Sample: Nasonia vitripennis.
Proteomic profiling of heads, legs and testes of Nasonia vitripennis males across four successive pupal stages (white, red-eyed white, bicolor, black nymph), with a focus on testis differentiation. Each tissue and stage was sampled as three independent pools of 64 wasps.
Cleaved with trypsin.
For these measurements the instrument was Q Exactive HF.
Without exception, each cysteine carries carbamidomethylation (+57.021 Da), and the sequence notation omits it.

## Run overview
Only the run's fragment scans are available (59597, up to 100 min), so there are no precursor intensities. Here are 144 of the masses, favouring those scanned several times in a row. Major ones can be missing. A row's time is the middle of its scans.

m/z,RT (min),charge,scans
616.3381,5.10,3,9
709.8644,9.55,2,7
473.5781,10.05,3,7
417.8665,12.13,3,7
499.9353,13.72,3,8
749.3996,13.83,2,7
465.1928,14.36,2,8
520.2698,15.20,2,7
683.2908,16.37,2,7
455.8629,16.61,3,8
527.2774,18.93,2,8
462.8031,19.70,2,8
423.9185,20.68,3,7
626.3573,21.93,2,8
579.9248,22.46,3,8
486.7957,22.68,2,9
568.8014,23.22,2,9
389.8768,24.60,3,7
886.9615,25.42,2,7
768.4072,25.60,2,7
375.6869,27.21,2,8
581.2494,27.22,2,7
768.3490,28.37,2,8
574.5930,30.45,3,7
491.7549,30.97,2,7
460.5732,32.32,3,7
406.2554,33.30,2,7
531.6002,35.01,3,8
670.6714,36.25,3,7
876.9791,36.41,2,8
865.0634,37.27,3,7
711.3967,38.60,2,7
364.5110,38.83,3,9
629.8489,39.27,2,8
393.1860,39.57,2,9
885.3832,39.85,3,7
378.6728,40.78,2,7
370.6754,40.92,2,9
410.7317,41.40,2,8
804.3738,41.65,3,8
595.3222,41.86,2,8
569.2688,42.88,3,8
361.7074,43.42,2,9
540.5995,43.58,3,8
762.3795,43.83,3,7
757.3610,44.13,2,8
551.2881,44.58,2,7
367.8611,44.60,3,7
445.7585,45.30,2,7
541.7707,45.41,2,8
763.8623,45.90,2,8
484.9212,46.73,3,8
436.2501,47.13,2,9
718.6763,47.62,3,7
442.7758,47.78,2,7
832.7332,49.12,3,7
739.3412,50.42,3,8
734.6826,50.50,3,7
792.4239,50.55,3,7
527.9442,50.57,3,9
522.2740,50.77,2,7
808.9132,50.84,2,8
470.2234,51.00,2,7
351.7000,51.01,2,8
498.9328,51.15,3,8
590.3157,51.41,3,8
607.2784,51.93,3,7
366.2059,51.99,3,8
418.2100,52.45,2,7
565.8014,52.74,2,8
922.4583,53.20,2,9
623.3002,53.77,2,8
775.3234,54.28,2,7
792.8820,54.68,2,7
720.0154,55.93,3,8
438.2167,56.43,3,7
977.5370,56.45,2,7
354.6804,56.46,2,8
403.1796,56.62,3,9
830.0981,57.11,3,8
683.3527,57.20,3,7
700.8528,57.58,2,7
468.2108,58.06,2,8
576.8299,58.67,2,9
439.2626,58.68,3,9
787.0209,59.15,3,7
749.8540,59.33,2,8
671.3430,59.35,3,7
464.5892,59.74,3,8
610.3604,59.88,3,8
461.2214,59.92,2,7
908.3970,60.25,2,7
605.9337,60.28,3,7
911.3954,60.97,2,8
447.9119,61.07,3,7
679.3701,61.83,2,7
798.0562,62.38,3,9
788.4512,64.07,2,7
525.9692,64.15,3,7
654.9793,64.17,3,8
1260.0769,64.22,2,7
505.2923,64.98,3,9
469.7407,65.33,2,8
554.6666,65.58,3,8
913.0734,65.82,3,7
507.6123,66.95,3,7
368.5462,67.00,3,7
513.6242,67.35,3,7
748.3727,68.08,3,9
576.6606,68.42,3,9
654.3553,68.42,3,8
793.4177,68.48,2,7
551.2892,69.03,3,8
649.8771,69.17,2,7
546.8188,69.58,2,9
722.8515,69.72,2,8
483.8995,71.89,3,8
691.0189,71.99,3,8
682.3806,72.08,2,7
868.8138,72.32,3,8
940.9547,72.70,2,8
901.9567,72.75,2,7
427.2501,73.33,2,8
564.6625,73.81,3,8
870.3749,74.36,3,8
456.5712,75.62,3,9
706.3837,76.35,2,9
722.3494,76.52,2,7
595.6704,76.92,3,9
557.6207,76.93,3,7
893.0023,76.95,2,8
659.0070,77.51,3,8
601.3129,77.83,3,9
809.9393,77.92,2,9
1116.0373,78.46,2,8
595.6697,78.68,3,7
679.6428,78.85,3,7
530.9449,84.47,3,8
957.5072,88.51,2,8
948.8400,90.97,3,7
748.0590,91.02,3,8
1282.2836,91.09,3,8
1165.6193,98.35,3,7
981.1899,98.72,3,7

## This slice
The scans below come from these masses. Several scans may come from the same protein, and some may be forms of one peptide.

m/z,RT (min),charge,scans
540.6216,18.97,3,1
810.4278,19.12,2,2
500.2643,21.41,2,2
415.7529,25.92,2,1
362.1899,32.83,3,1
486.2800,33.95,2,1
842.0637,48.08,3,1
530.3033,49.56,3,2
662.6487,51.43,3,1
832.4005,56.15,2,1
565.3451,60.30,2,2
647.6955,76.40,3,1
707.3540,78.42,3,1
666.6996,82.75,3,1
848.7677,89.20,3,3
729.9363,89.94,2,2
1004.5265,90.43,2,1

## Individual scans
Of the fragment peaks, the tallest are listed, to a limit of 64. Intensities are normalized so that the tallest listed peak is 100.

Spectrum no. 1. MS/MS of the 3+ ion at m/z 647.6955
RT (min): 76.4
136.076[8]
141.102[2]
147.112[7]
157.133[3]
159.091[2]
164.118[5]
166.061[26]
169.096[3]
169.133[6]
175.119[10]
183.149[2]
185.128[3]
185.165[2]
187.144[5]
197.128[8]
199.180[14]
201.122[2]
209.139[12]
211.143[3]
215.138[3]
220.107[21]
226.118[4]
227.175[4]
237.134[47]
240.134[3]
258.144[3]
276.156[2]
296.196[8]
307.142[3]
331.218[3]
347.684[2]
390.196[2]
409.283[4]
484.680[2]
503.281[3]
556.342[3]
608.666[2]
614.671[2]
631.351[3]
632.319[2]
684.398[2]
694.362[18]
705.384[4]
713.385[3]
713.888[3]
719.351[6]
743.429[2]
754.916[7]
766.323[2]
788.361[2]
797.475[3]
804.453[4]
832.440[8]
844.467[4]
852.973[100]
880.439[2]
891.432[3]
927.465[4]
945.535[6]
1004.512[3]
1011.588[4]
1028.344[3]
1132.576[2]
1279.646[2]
Identified fragments: 175.119: y1; 331.218: y2; 694.362: y5; 347.684: y5 2+; 705.384: y11 2+; 754.916: y12 2+; 804.453: y13 2+; 852.973: y14 2+; 614.671: y15 3+; 237.134: b2; 891.432: y7-NH3; 1004.512: y8-NH3; 1132.576: y9-NH3; 1279.646: y10-NH3; 844.467: y14-NH3 2+; 209.139: a2; 169.133: internal-PV-CO; 197.128: internal-PV; 296.196: internal-PVV; 409.283: internal-PVVL; 136.076: immonium Y
Likeliest peptide: VHPVVLFQIVDAYERR, strong, 90%
Protein: Eukaryotic translation initiation factor 3 subunit F (A0A7M6UMU5)

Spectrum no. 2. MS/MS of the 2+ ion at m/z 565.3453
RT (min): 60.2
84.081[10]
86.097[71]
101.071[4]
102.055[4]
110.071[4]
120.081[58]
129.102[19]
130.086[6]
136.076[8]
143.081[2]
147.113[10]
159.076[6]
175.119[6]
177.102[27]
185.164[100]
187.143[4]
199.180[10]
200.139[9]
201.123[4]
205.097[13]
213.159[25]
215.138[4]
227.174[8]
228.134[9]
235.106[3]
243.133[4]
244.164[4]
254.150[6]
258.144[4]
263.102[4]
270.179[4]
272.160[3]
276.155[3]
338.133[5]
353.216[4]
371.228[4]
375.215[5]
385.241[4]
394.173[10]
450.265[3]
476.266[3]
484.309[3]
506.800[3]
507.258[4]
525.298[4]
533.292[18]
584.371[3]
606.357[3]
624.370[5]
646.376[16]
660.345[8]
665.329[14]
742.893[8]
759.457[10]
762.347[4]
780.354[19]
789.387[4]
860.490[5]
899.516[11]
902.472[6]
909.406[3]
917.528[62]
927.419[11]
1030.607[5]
Identified fragments: 147.113: y1; 276.155: y2; 476.266: y4; 533.292: y5; 646.376: y6; 759.457: y7; 917.528: y9; 1030.607: y10; 213.159: b2; 270.179: b3; 371.228: b4; 484.309: b5; 129.102: y1-H2O; 130.086: y1-NH3; 258.144: y2-H2O; 899.516: y9-H2O; 450.265: y9-H2O 2+; 506.800: y10-H2O 2+; 353.216: b4-H2O; 185.164: a2; 159.076: internal-GT; 187.143: internal-TL-CO; 199.180: internal-LL-CO; 201.123: internal-TV; 215.138: internal-TL; 227.174: internal-LL; 254.150: internal-IGT-H2O; 272.160: internal-IGT; 385.241: internal-IGTL; 84.081: immonium K-NH3; 86.097: immonium L/I; 102.055: immonium E
Likeliest peptide: VIGTLLGTVEK, very strong, 99%
Protein: Eukaryotic translation initiation factor 3 subunit F (A0A7M6UMU5)

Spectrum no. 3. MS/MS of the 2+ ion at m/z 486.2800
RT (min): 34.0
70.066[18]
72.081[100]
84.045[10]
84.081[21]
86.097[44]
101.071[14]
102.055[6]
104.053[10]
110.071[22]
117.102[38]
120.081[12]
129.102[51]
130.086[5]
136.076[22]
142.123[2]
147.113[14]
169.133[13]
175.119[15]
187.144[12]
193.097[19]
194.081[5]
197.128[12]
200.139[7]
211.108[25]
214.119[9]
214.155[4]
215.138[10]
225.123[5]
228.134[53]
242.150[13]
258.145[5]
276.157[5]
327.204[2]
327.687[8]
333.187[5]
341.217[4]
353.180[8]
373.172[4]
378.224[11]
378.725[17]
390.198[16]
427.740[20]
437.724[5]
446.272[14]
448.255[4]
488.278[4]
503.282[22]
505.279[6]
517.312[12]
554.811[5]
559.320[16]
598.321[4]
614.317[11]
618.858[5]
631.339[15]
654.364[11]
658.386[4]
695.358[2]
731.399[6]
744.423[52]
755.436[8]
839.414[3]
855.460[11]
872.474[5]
Identified fragments: 147.113: y1; 276.157: y2; 390.198: y3; 503.282: y4; 631.339: y5; 744.423: y6; 872.474: y7; 228.134: b2; 341.217: b3; 129.102: y1-H2O; 130.086: y1-NH3; 258.145: y2-H2O; 373.172: y3-NH3; 614.317: y5-NH3; 855.460: y7-NH3; 427.740: y7-H2O 2+; 211.108: b2-NH3; 200.139: a2; 214.155: internal-QL-CO; 242.150: internal-QL; 72.081: immonium V; 84.045: immonium E-H2O; 84.081: immonium K-NH3; 86.097: immonium L/I; 101.071: immonium Q; 102.055: immonium E
Likeliest peptide: VQLQLNEK, very strong, 99%
Protein: Eukaryotic translation initiation factor 3 subunit F (A0A7M6UMU5)
Likely interfering peptide: GYKVNLQHALGTR/3 at m/z 486.27, with 175.119: y1; 333.187: y3; 446.272: y4; 448.255: b4; 517.312: y5; 654.364: y6

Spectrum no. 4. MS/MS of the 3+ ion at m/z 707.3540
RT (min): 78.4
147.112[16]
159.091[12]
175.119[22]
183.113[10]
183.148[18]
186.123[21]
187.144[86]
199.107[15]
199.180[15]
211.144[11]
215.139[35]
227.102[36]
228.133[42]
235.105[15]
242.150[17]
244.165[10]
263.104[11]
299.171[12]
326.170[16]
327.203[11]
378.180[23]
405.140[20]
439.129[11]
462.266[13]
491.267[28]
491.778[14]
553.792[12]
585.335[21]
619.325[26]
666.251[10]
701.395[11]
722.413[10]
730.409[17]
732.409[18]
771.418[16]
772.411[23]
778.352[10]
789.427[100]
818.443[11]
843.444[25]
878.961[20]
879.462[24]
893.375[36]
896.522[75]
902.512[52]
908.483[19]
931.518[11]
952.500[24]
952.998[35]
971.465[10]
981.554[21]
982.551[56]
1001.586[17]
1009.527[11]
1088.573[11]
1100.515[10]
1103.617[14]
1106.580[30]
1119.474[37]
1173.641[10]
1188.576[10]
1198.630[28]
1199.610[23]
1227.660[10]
Identified fragments: 147.112: y1; 378.180: y3; 491.267: y4; 619.325: y5; 732.409: y6; 789.427: y7; 902.512: y8; 1001.586: y9; 1227.660: y11; 228.133: b2; 327.203: b3; 778.352: b6; 893.375: b7; 1119.474: b9; 772.411: y7-NH3; 299.171: internal-GLQ; 326.170: internal-PEV; 439.129: internal-CYD
Likeliest peptide: VQVQCYDPEVIGLQLCAK, very strong, 99%
Protein: Eukaryotic translation initiation factor 3 subunit F (A0A7M6UMU5)

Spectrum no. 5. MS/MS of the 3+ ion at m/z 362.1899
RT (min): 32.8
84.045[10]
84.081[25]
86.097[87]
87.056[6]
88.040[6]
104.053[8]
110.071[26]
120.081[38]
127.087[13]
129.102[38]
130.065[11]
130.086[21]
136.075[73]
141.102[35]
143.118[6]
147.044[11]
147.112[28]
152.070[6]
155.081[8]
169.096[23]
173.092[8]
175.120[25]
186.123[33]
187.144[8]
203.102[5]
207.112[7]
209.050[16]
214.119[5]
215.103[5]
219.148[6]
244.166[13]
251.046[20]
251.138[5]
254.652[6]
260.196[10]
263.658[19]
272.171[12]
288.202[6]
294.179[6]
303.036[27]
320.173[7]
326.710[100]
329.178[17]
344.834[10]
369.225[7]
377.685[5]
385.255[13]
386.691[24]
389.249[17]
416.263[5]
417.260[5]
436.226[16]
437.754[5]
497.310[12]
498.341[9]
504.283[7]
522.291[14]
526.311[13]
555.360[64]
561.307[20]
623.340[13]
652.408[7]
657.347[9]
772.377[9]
Identified fragments: 175.120: y1; 288.202: y2; 389.249: y3; 526.311: y4; 263.658: y4 2+; 657.347: y5; 329.178: y5 2+; 772.377: y6; 386.691: y6 2+; 436.226: y7 2+; 214.119: b2; 254.652: y4-H2O 2+; 320.173: y5-H2O 2+; 377.685: y6-H2O 2+; 87.056: a1; 186.123: a2; 86.097: immonium L/I; 88.040: immonium D; 104.053: immonium M; 110.071: immonium H
Likeliest peptide: NVVDMHTLR, very strong, 99%
Protein: ATPase ASNA1 homolog (100123275, A0A7M7QNE2)

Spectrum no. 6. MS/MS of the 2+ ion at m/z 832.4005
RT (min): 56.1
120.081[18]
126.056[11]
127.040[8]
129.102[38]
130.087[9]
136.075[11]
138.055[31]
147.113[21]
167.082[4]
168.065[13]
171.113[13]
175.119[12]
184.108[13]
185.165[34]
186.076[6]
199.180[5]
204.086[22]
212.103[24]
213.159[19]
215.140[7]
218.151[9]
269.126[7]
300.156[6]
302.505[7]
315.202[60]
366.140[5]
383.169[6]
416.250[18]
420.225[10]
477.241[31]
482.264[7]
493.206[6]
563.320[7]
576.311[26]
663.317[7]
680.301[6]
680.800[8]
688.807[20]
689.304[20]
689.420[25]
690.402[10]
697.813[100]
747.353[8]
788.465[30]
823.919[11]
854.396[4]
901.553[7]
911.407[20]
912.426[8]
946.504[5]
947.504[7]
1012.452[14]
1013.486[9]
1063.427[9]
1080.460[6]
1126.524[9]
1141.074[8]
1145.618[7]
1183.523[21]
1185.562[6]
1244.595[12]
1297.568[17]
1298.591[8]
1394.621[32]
Identified fragments: 147.113: y1; 218.151: y2; 315.202: y3; 416.250: y4; 563.320: y5; 854.396: y7; 911.407: y8; 1012.452: y9; 1183.523: y11; 1297.568: y12; 1394.621: y13; 697.813: y13 2+; 747.353: y14 2+; 171.113: b2; 129.102: y1-H2O; 130.087: y1-NH3; 688.807: y13-H2O 2+; 689.304: y13-NH3 2+; 184.108: internal-PN-CO; 212.103: internal-PN; 269.126: internal-PNG; 383.169: internal-PNGN; 120.081: immonium F
Likeliest peptide: LGVPNGNTGCMFTPAK, very strong, 99%
Protein: Eukaryotic translation initiation factor 3 subunit F (A0A7M6UMU5)
Likely interfering peptide: VLEDADM(ox)SKKDVDEIVLVGGSTR/3 at m/z 831.42, with 175.119: y1; 213.159: b2; 477.241: y5; 576.311: y6; 788.465: y8; 901.553: y9; 1145.618: y11

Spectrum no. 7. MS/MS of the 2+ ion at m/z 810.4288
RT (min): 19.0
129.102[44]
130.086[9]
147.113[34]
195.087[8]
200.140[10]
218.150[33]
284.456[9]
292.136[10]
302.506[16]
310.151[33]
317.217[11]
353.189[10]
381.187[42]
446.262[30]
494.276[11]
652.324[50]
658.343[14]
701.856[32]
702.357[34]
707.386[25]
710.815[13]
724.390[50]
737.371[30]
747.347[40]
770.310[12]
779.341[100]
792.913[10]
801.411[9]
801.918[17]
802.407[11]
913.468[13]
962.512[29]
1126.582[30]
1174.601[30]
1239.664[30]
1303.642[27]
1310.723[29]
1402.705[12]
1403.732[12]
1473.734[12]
Identified fragments: 147.113: y1; 218.150: y2; 317.217: y3; 446.262: y4; 658.343: y6; 913.468: y9; 1126.582: y11; 1239.664: y12; 1310.723: y13; 724.390: y14 2+; 310.151: b3; 381.187: b4; 494.276: b5; 707.386: b7; 962.512: b10; 1174.601: b12; 1303.642: b13; 652.324: b13 2+; 1402.705: b14; 701.856: b14 2+; 1473.734: b15; 737.371: b15 2+; 129.102: y1-H2O; 130.086: y1-NH3; 200.140: y2-H2O; 292.136: b3-H2O; 801.411: prec-H2O 2+; 801.918: prec-NH3 2+; 702.357: b14 2+ M+1
Likeliest peptide: ATHALGRPGTPDEVAK, very strong, 99%
Protein: Ketoreductase domain-containing protein (A0A7M7LJY3)

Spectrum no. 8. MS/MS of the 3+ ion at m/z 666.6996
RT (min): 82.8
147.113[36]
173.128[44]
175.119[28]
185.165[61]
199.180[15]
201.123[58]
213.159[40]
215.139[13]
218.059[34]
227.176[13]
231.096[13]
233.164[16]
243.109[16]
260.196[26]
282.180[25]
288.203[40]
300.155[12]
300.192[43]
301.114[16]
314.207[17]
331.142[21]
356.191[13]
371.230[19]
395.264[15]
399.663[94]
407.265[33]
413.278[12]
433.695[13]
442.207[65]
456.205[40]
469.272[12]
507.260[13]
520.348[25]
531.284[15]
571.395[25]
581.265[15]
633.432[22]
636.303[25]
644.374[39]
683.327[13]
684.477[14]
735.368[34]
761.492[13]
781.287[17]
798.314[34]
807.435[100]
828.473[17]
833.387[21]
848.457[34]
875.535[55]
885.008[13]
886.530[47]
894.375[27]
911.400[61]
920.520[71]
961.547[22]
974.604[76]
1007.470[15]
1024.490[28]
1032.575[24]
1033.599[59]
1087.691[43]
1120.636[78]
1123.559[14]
Identified fragments: 147.113: y1; 260.196: y2; 407.265: y3; 520.348: y4; 633.432: y5; 761.492: y6; 875.535: y7; 974.604: y8; 1087.691: y9; 218.059: b2; 331.142: b3; 798.314: b7; 399.663: b7 2+; 911.400: b8; 456.205: b8 2+; 1024.490: b9; 1123.559: b10; 683.327: b12 2+; 781.287: b7-NH3; 894.375: b8-NH3; 1007.470: b9-NH3; 356.191: internal-NQL
Likeliest peptide: CGIDTHNIIVNQLLFLK, very strong, 99%
Protein: ATPase ASNA1 homolog (100123275, A0A7M7QNE2)
Likely interfering peptide: SLVALLVETQMK/2 at m/z 666.38, with 201.123: b2; 300.192: b3; 371.230: b4; 507.260: y4; 636.303: y5; 735.368: y6; 848.457: y7; 1032.575: y9

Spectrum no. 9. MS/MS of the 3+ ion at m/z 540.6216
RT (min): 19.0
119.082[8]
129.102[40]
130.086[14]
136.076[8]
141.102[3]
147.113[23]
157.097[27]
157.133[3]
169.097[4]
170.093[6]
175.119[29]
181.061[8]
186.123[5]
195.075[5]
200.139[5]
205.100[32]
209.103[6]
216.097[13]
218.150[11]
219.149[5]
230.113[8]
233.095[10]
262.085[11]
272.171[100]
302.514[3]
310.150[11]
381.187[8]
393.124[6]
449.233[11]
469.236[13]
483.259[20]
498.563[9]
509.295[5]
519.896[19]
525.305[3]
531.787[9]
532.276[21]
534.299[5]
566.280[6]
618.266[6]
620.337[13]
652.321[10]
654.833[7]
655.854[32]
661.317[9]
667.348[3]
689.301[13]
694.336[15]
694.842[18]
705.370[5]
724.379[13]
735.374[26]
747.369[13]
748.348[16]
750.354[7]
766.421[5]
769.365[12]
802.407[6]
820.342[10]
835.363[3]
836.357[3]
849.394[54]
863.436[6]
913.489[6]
The same neutral mass as scan 7, in a different charge state and at about the same time. Shared peaks include scan 7's b3, b4, b13 2+, y1, y2 and y14 2+.
Identified fragments: 147.113: y1; 218.150: y2; 620.337: y12 2+; 655.854: y13 2+; 724.379: y14 2+; 483.259: y14 3+; 310.150: b3; 381.187: b4; 652.321: b13 2+; 129.102: y1-H2O; 130.086: y1-NH3; 200.139: y2-H2O
Likeliest peptide: ATHALGRPGTPDEVAK, strong, 90%
Protein: Ketoreductase domain-containing protein (A0A7M7LJY3)
Likely interfering peptide: NM(ox)MAACDPR/2 at m/z 541.21, with 175.119: y1; 262.085: b2; 272.171: y2; 393.124: b3; 618.266: y5; 689.301: y6; 820.342: y7

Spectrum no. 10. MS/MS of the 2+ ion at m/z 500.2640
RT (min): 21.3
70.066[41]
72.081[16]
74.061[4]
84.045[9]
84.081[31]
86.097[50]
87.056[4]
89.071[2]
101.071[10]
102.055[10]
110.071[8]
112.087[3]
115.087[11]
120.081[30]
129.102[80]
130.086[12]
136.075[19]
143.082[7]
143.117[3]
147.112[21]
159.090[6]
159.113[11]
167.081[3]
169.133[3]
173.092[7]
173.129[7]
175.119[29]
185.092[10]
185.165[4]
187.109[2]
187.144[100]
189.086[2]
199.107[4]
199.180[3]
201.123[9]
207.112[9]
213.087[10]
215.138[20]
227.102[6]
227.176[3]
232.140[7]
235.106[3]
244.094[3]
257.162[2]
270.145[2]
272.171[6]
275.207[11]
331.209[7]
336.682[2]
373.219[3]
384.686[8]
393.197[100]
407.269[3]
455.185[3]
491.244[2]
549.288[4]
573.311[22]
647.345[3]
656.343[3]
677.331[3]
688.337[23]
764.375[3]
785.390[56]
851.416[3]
Identified fragments: 175.119: y1; 232.140: y2; 331.209: y3; 573.311: y5; 688.337: y6; 785.390: y7; 393.197: y7 2+; 215.138: b2; 384.686: y7-NH3 2+; 74.061: a1; 187.144: a2; 185.092: internal-PD-CO; 213.087: internal-PD; 455.185: internal-PDNQ; 70.066: immonium P; 72.081: immonium V; 84.045: immonium Q-NH3; 86.097: immonium L/I; 87.056: immonium N; 101.071: immonium Q; 112.087: immonium R-NH3
Likeliest peptide: TLPDNQVGR, very strong, 99%
Protein: Eukaryotic translation initiation factor 3 subunit F (A0A7M6UMU5)

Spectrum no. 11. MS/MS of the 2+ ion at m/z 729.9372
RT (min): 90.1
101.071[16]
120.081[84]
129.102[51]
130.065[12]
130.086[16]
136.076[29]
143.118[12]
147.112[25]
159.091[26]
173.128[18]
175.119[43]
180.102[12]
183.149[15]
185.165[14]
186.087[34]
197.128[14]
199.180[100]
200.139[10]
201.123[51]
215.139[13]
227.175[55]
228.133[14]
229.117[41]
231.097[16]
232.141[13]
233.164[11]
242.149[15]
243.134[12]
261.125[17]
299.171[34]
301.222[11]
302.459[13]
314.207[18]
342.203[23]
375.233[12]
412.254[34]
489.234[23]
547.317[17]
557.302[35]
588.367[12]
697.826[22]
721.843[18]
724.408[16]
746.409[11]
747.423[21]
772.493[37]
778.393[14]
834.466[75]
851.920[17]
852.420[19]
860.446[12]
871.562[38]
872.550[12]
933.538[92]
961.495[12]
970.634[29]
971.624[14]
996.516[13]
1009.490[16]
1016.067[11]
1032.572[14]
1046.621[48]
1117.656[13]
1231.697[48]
Identified fragments: 147.112: y1; 588.367: y5; 772.493: y7; 871.562: y8; 970.634: y9; 1117.656: y10; 229.117: b2; 342.203: b3; 489.234: b4; 129.102: y1-H2O; 130.086: y1-NH3; 201.123: a2; 314.207: a3; 101.071: immonium Q
Likeliest peptide: DLLM(ox)VVALSQLIK, strong, 95%
Protein: Eukaryotic translation initiation factor 3 subunit F (A0A7M6UMU5)
Likely interfering peptide: LIGQIVSSITASLR/2 at m/z 729.44, with 175.119: y1; 227.175: b2; 375.233: y3; 412.254: b4; 547.317: y5; 834.466: y8; 933.538: y9; 1046.621: y10; 1231.697: y12

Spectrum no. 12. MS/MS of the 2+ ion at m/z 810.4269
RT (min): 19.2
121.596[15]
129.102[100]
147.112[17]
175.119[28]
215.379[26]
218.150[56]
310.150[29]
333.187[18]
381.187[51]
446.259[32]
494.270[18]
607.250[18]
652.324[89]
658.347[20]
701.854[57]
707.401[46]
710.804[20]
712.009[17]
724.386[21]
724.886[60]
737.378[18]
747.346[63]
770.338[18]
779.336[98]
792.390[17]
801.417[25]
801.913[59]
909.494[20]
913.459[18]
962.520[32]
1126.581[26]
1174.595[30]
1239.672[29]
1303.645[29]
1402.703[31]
Same neutral mass as scan 9, in a different charge state and at about the same time. The peaks in common include that scan's b3, b4, b13 2+, y1, y2 and y14 2+.
Identified fragments: 147.112: y1; 218.150: y2; 446.259: y4; 658.347: y6; 913.459: y9; 1126.581: y11; 1239.672: y12; 724.386: y14 2+; 310.150: b3; 381.187: b4; 494.270: b5; 707.401: b7; 962.520: b10; 1174.595: b12; 1303.645: b13; 652.324: b13 2+; 1402.703: b14; 701.854: b14 2+; 737.378: b15 2+; 129.102: y1-H2O; 801.417: prec-H2O 2+; 801.913: prec-NH3 2+
Likeliest peptide: ATHALGRPGTPDEVAK, very strong, 99%
Protein: Ketoreductase domain-containing protein (A0A7M7LJY3)

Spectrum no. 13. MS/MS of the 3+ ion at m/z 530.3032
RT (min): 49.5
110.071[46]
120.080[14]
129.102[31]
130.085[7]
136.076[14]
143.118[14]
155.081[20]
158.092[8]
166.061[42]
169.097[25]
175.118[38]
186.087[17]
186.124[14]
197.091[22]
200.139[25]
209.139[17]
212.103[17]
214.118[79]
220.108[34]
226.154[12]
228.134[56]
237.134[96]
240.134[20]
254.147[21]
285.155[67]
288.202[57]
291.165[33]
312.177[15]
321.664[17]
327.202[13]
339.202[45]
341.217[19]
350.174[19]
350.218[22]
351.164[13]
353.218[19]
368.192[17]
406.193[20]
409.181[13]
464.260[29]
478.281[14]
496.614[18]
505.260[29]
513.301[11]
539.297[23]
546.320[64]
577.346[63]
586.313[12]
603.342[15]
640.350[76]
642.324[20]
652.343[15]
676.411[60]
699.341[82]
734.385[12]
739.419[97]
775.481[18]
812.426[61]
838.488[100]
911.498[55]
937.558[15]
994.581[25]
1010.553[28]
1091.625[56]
Identified fragments: 175.118: y1; 312.177: y2; 539.297: y4; 640.350: y5; 739.419: y6; 838.488: y7; 937.558: y8; 994.581: y9; 1091.625: y10; 546.320: y10 2+; 603.342: y11 2+; 214.118: b2; 285.155: b3; 652.343: b7; 158.092: y1-NH3; 197.091: b2-NH3; 734.385: b8-NH3; 186.124: a2; 254.147: internal-PGV; 353.218: internal-PGVV; 368.192: internal-VNPG; 110.071: immonium H
Likeliest peptide: VNAVNPGVVVTNLHR, very strong, 99%
Protein: Ketoreductase domain-containing protein (A0A7M7LJY3)

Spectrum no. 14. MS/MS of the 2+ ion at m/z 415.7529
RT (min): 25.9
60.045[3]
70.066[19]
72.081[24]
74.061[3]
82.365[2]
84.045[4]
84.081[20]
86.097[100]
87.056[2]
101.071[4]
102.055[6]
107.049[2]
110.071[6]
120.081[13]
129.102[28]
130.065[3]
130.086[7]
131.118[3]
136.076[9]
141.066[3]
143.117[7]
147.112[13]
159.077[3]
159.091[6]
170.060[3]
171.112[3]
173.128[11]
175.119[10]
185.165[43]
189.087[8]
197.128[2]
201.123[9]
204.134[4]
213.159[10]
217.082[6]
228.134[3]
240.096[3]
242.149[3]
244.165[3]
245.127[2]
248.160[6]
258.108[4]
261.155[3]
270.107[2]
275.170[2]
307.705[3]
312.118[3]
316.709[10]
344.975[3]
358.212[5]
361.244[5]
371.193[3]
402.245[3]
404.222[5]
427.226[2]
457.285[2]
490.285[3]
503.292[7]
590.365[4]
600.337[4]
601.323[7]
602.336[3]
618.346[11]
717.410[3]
Identified fragments: 147.112: y1; 248.160: y2; 361.244: y3; 490.285: y4; 618.346: y5; 717.410: y6; 213.159: b2; 129.102: y1-H2O; 130.086: y1-NH3; 600.337: y5-H2O; 601.323: y5-NH3; 185.165: a2; 228.134: internal-VQ; 240.096: internal-QE-H2O; 258.108: internal-QE; 371.193: internal-QEL; 72.081: immonium V; 74.061: immonium T; 84.045: immonium E-H2O; 84.081: immonium K-NH3; 86.097: immonium L/I; 101.071: immonium Q; 102.055: immonium E
Likeliest peptide: LVQELTK, strong, 85%; alternatively LVEQITK, very weak, 15%
More than one peptide fits the precursor and some of the fragments.
Protein: ATPase ASNA1 homolog (100123275, A0A7M7QNE2)

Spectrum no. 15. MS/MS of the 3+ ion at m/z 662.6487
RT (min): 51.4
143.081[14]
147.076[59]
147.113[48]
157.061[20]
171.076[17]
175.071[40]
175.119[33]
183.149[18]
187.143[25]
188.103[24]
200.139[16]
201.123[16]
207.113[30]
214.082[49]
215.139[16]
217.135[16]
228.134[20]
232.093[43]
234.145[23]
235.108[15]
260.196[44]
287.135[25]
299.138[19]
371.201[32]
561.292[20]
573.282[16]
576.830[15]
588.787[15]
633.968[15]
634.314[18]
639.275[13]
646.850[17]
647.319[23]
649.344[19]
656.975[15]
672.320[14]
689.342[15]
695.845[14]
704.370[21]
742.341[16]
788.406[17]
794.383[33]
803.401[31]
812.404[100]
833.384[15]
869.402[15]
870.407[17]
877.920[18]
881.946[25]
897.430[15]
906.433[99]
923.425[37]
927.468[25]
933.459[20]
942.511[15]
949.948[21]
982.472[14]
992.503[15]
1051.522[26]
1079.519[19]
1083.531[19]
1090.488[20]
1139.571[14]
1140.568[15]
Identified fragments: 147.113: y1; 234.145: y2; 371.201: y3; 647.319: y5; 794.383: y6; 923.425: y7; 1051.522: y8; 646.850: y10 2+; 704.370: y11 2+; 812.404: y13 2+; 877.920: y14 2+; 906.433: y15 2+; 949.948: y16 2+; 175.071: b2; 232.093: b3; 803.401: y13-H2O 2+; 869.402: y14-NH3 2+; 897.430: y15-H2O 2+; 157.061: b2-H2O; 214.082: b3-H2O; 147.076: a2; 656.975: prec-NH3 3+
Likeliest peptide: SSGMSEDKLKEFFEHSK, very strong, 99%
Protein: Ketoreductase domain-containing protein (A0A7M7LJY3)

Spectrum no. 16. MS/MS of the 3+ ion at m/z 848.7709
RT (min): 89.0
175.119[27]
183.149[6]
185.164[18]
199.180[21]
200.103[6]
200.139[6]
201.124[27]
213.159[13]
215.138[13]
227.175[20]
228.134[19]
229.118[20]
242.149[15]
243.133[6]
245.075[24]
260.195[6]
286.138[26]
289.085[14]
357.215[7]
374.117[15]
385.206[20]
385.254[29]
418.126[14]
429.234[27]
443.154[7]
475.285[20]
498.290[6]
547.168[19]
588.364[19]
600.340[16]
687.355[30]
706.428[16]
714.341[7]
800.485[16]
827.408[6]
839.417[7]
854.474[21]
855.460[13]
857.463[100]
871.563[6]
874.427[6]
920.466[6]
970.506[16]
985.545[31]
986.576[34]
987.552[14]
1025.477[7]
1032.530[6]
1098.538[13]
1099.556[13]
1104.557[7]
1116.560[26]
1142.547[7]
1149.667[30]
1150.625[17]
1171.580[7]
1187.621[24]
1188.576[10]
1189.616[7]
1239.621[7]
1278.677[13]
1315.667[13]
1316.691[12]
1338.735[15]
Identified fragments: 175.119: y1; 385.254: y3; 600.340: y5; 985.545: y9; 1187.621: y11; 1315.667: y12; 286.138: b3; 385.206: b4; 498.290: b5; 1116.560: b11; 1099.556: y10-NH3; 1098.538: b11-H2O; 357.215: a4
Likeliest peptide: GLDVLSTEDSVLQAMQGLSSQPIR, strong, 90%
Protein: RNA-binding protein 10 (A0A7M7H5N3)

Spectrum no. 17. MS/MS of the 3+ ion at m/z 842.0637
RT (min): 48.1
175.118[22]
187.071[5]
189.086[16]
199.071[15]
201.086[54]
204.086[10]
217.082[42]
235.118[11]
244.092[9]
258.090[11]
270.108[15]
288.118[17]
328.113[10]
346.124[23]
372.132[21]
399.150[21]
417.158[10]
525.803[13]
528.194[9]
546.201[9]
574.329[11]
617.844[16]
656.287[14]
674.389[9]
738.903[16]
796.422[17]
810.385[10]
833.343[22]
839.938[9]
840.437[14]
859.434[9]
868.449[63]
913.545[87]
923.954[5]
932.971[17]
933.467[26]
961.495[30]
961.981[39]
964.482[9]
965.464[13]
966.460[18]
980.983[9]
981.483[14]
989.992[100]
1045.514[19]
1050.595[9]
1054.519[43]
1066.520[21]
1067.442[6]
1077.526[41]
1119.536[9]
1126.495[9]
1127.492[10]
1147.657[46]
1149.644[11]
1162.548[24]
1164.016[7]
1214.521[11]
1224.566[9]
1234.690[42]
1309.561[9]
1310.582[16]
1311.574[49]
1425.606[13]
Identified fragments: 175.118: y1; 913.545: y8; 1050.595: y9; 525.803: y9 2+; 1147.657: y10; 574.329: y10 2+; 1234.690: y11; 617.844: y11 2+; 674.389: y12 2+; 738.903: y13 2+; 796.422: y14 2+; 839.938: y15 2+; 868.449: y16 2+; 932.971: y17 2+; 989.992: y19 2+; 1054.519: y20 2+; 1162.548: y22 2+; 201.086: b2; 288.118: b3; 417.158: b4; 546.201: b5; 859.434: y16-H2O 2+; 923.954: y17-H2O 2+; 980.983: y19-H2O 2+; 981.483: y19-NH3 2+; 1045.514: y20-H2O 2+; 270.108: b3-H2O; 399.150: b4-H2O; 528.194: b5-H2O; 187.071: internal-EG; 189.086: internal-ES-CO; 199.071: internal-ES-H2O; 217.082: internal-ES; 235.118: internal-PH; 244.092: internal-EGG; 328.113: internal-ESE-H2O; 346.124: internal-ESE; 840.437: y15 2+ M+1; 933.467: y17 2+ M+1
Likeliest peptide: AESEEGGEGSDEISPHPTNTVLLR, very strong, 99%
Protein: RNA-binding protein 10 (A0A7M7H5N3)

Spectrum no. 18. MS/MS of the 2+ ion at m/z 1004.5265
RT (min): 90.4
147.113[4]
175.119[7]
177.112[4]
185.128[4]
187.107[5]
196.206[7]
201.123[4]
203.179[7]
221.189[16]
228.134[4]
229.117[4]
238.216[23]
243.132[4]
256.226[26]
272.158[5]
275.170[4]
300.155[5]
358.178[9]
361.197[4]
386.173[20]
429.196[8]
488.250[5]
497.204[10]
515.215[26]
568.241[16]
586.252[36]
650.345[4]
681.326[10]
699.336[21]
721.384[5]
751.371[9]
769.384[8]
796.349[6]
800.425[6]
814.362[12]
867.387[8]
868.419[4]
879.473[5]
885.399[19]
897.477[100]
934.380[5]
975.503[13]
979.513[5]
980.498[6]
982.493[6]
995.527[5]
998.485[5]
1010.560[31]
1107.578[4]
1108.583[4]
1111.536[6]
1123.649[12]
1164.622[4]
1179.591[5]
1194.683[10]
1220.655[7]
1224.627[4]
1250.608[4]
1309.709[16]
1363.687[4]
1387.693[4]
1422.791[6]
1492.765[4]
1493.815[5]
Identified fragments: 147.113: y1; 275.170: y3; 979.513: y9; 1107.578: y10; 1220.655: y11; 185.128: b2; 272.158: b3; 187.107: y2-NH3; 769.384: b8-H2O; 1387.693: b13-H2O; 995.527: prec-NH3 2+; 1108.583: y10 M+1
Likeliest peptide: LASMLDGVLQYVDDVLAGK via the M+1 peak, moderate, 70%
Protein: Eukaryotic translation initiation factor 3 subunit F (A0A7M6UMU5), if the peptide is right

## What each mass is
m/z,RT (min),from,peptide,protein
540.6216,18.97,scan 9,ATHALGRPGTPDEVAK,Ketoreductase domain-containing protein (A0A7M7LJY3)
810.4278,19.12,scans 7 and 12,ATHALGRPGTPDEVAK,Ketoreductase domain-containing protein (A0A7M7LJY3)
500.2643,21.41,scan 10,TLPDNQVGR,Eukaryotic translation initiation factor 3 subunit F (A0A7M6UMU5)
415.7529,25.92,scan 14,LVQELTK,ATPase ASNA1 homolog (A0A7M7QNE2)
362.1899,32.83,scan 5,NVVDMHTLR,ATPase ASNA1 homolog (A0A7M7QNE2)
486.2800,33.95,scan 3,VQLQLNEK,Eukaryotic translation initiation factor 3 subunit F (A0A7M6UMU5)
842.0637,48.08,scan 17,AESEEGGEGSDEISPHPTNTVLLR,RNA-binding protein 10 (A0A7M7H5N3)
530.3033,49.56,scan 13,VNAVNPGVVVTNLHR,Ketoreductase domain-containing protein (A0A7M7LJY3)
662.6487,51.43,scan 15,SSGMSEDKLKEFFEHSK,Ketoreductase domain-containing protein (A0A7M7LJY3)
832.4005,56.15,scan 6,LGVPNGNTGCMFTPAK,Eukaryotic translation initiation factor 3 subunit F (A0A7M6UMU5)
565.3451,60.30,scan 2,VIGTLLGTVEK,Eukaryotic translation initiation factor 3 subunit F (A0A7M6UMU5)
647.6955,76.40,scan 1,VHPVVLFQIVDAYERR,Eukaryotic translation initiation factor 3 subunit F (A0A7M6UMU5)
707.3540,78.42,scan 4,VQVQCYDPEVIGLQLCAK,Eukaryotic translation initiation factor 3 subunit F (A0A7M6UMU5)
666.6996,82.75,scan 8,CGIDTHNIIVNQLLFLK,ATPase ASNA1 homolog (A0A7M7QNE2)
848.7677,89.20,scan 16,GLDVLSTEDSVLQAMQGLSSQPIR,RNA-binding protein 10 (A0A7M7H5N3)
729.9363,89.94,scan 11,DLLM(ox)VVALSQLIK,Eukaryotic translation initiation factor 3 subunit F (A0A7M6UMU5)
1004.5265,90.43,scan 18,LASMLDGVLQYVDDVLAGK via the M+1 peak (uncertain),"Eukaryotic translation initiation factor 3 subunit F (A0A7M6UMU5), if the peptide is right"

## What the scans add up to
- Scans 1, 2, 3, 4, 6, 10 and 11: 7 peptides of Eukaryotic translation initiation factor 3 subunit F (A0A7M6UMU5). These scans cover residues 9-24, 31-41, 137-170, 219-227 and 254-274 of its 281 residues. Scan 18 may belong here too.
- Scans 5, 8 and 14: 3 peptides of ATPase ASNA1 homolog (100123275, A0A7M7QNE2). These scans cover residues 25-33 and 266-289 of its 350 residues.
- Scans 7, 9, 12, 13 and 15: 3 peptides of Ketoreductase domain-containing protein (A0A7M7LJY3). These scans cover residues 176-223 of its 253 residues.
- Scans 16 and 17: 2 peptides of RNA-binding protein 10 (A0A7M7H5N3). These scans cover residues 307-354 of its 912 residues.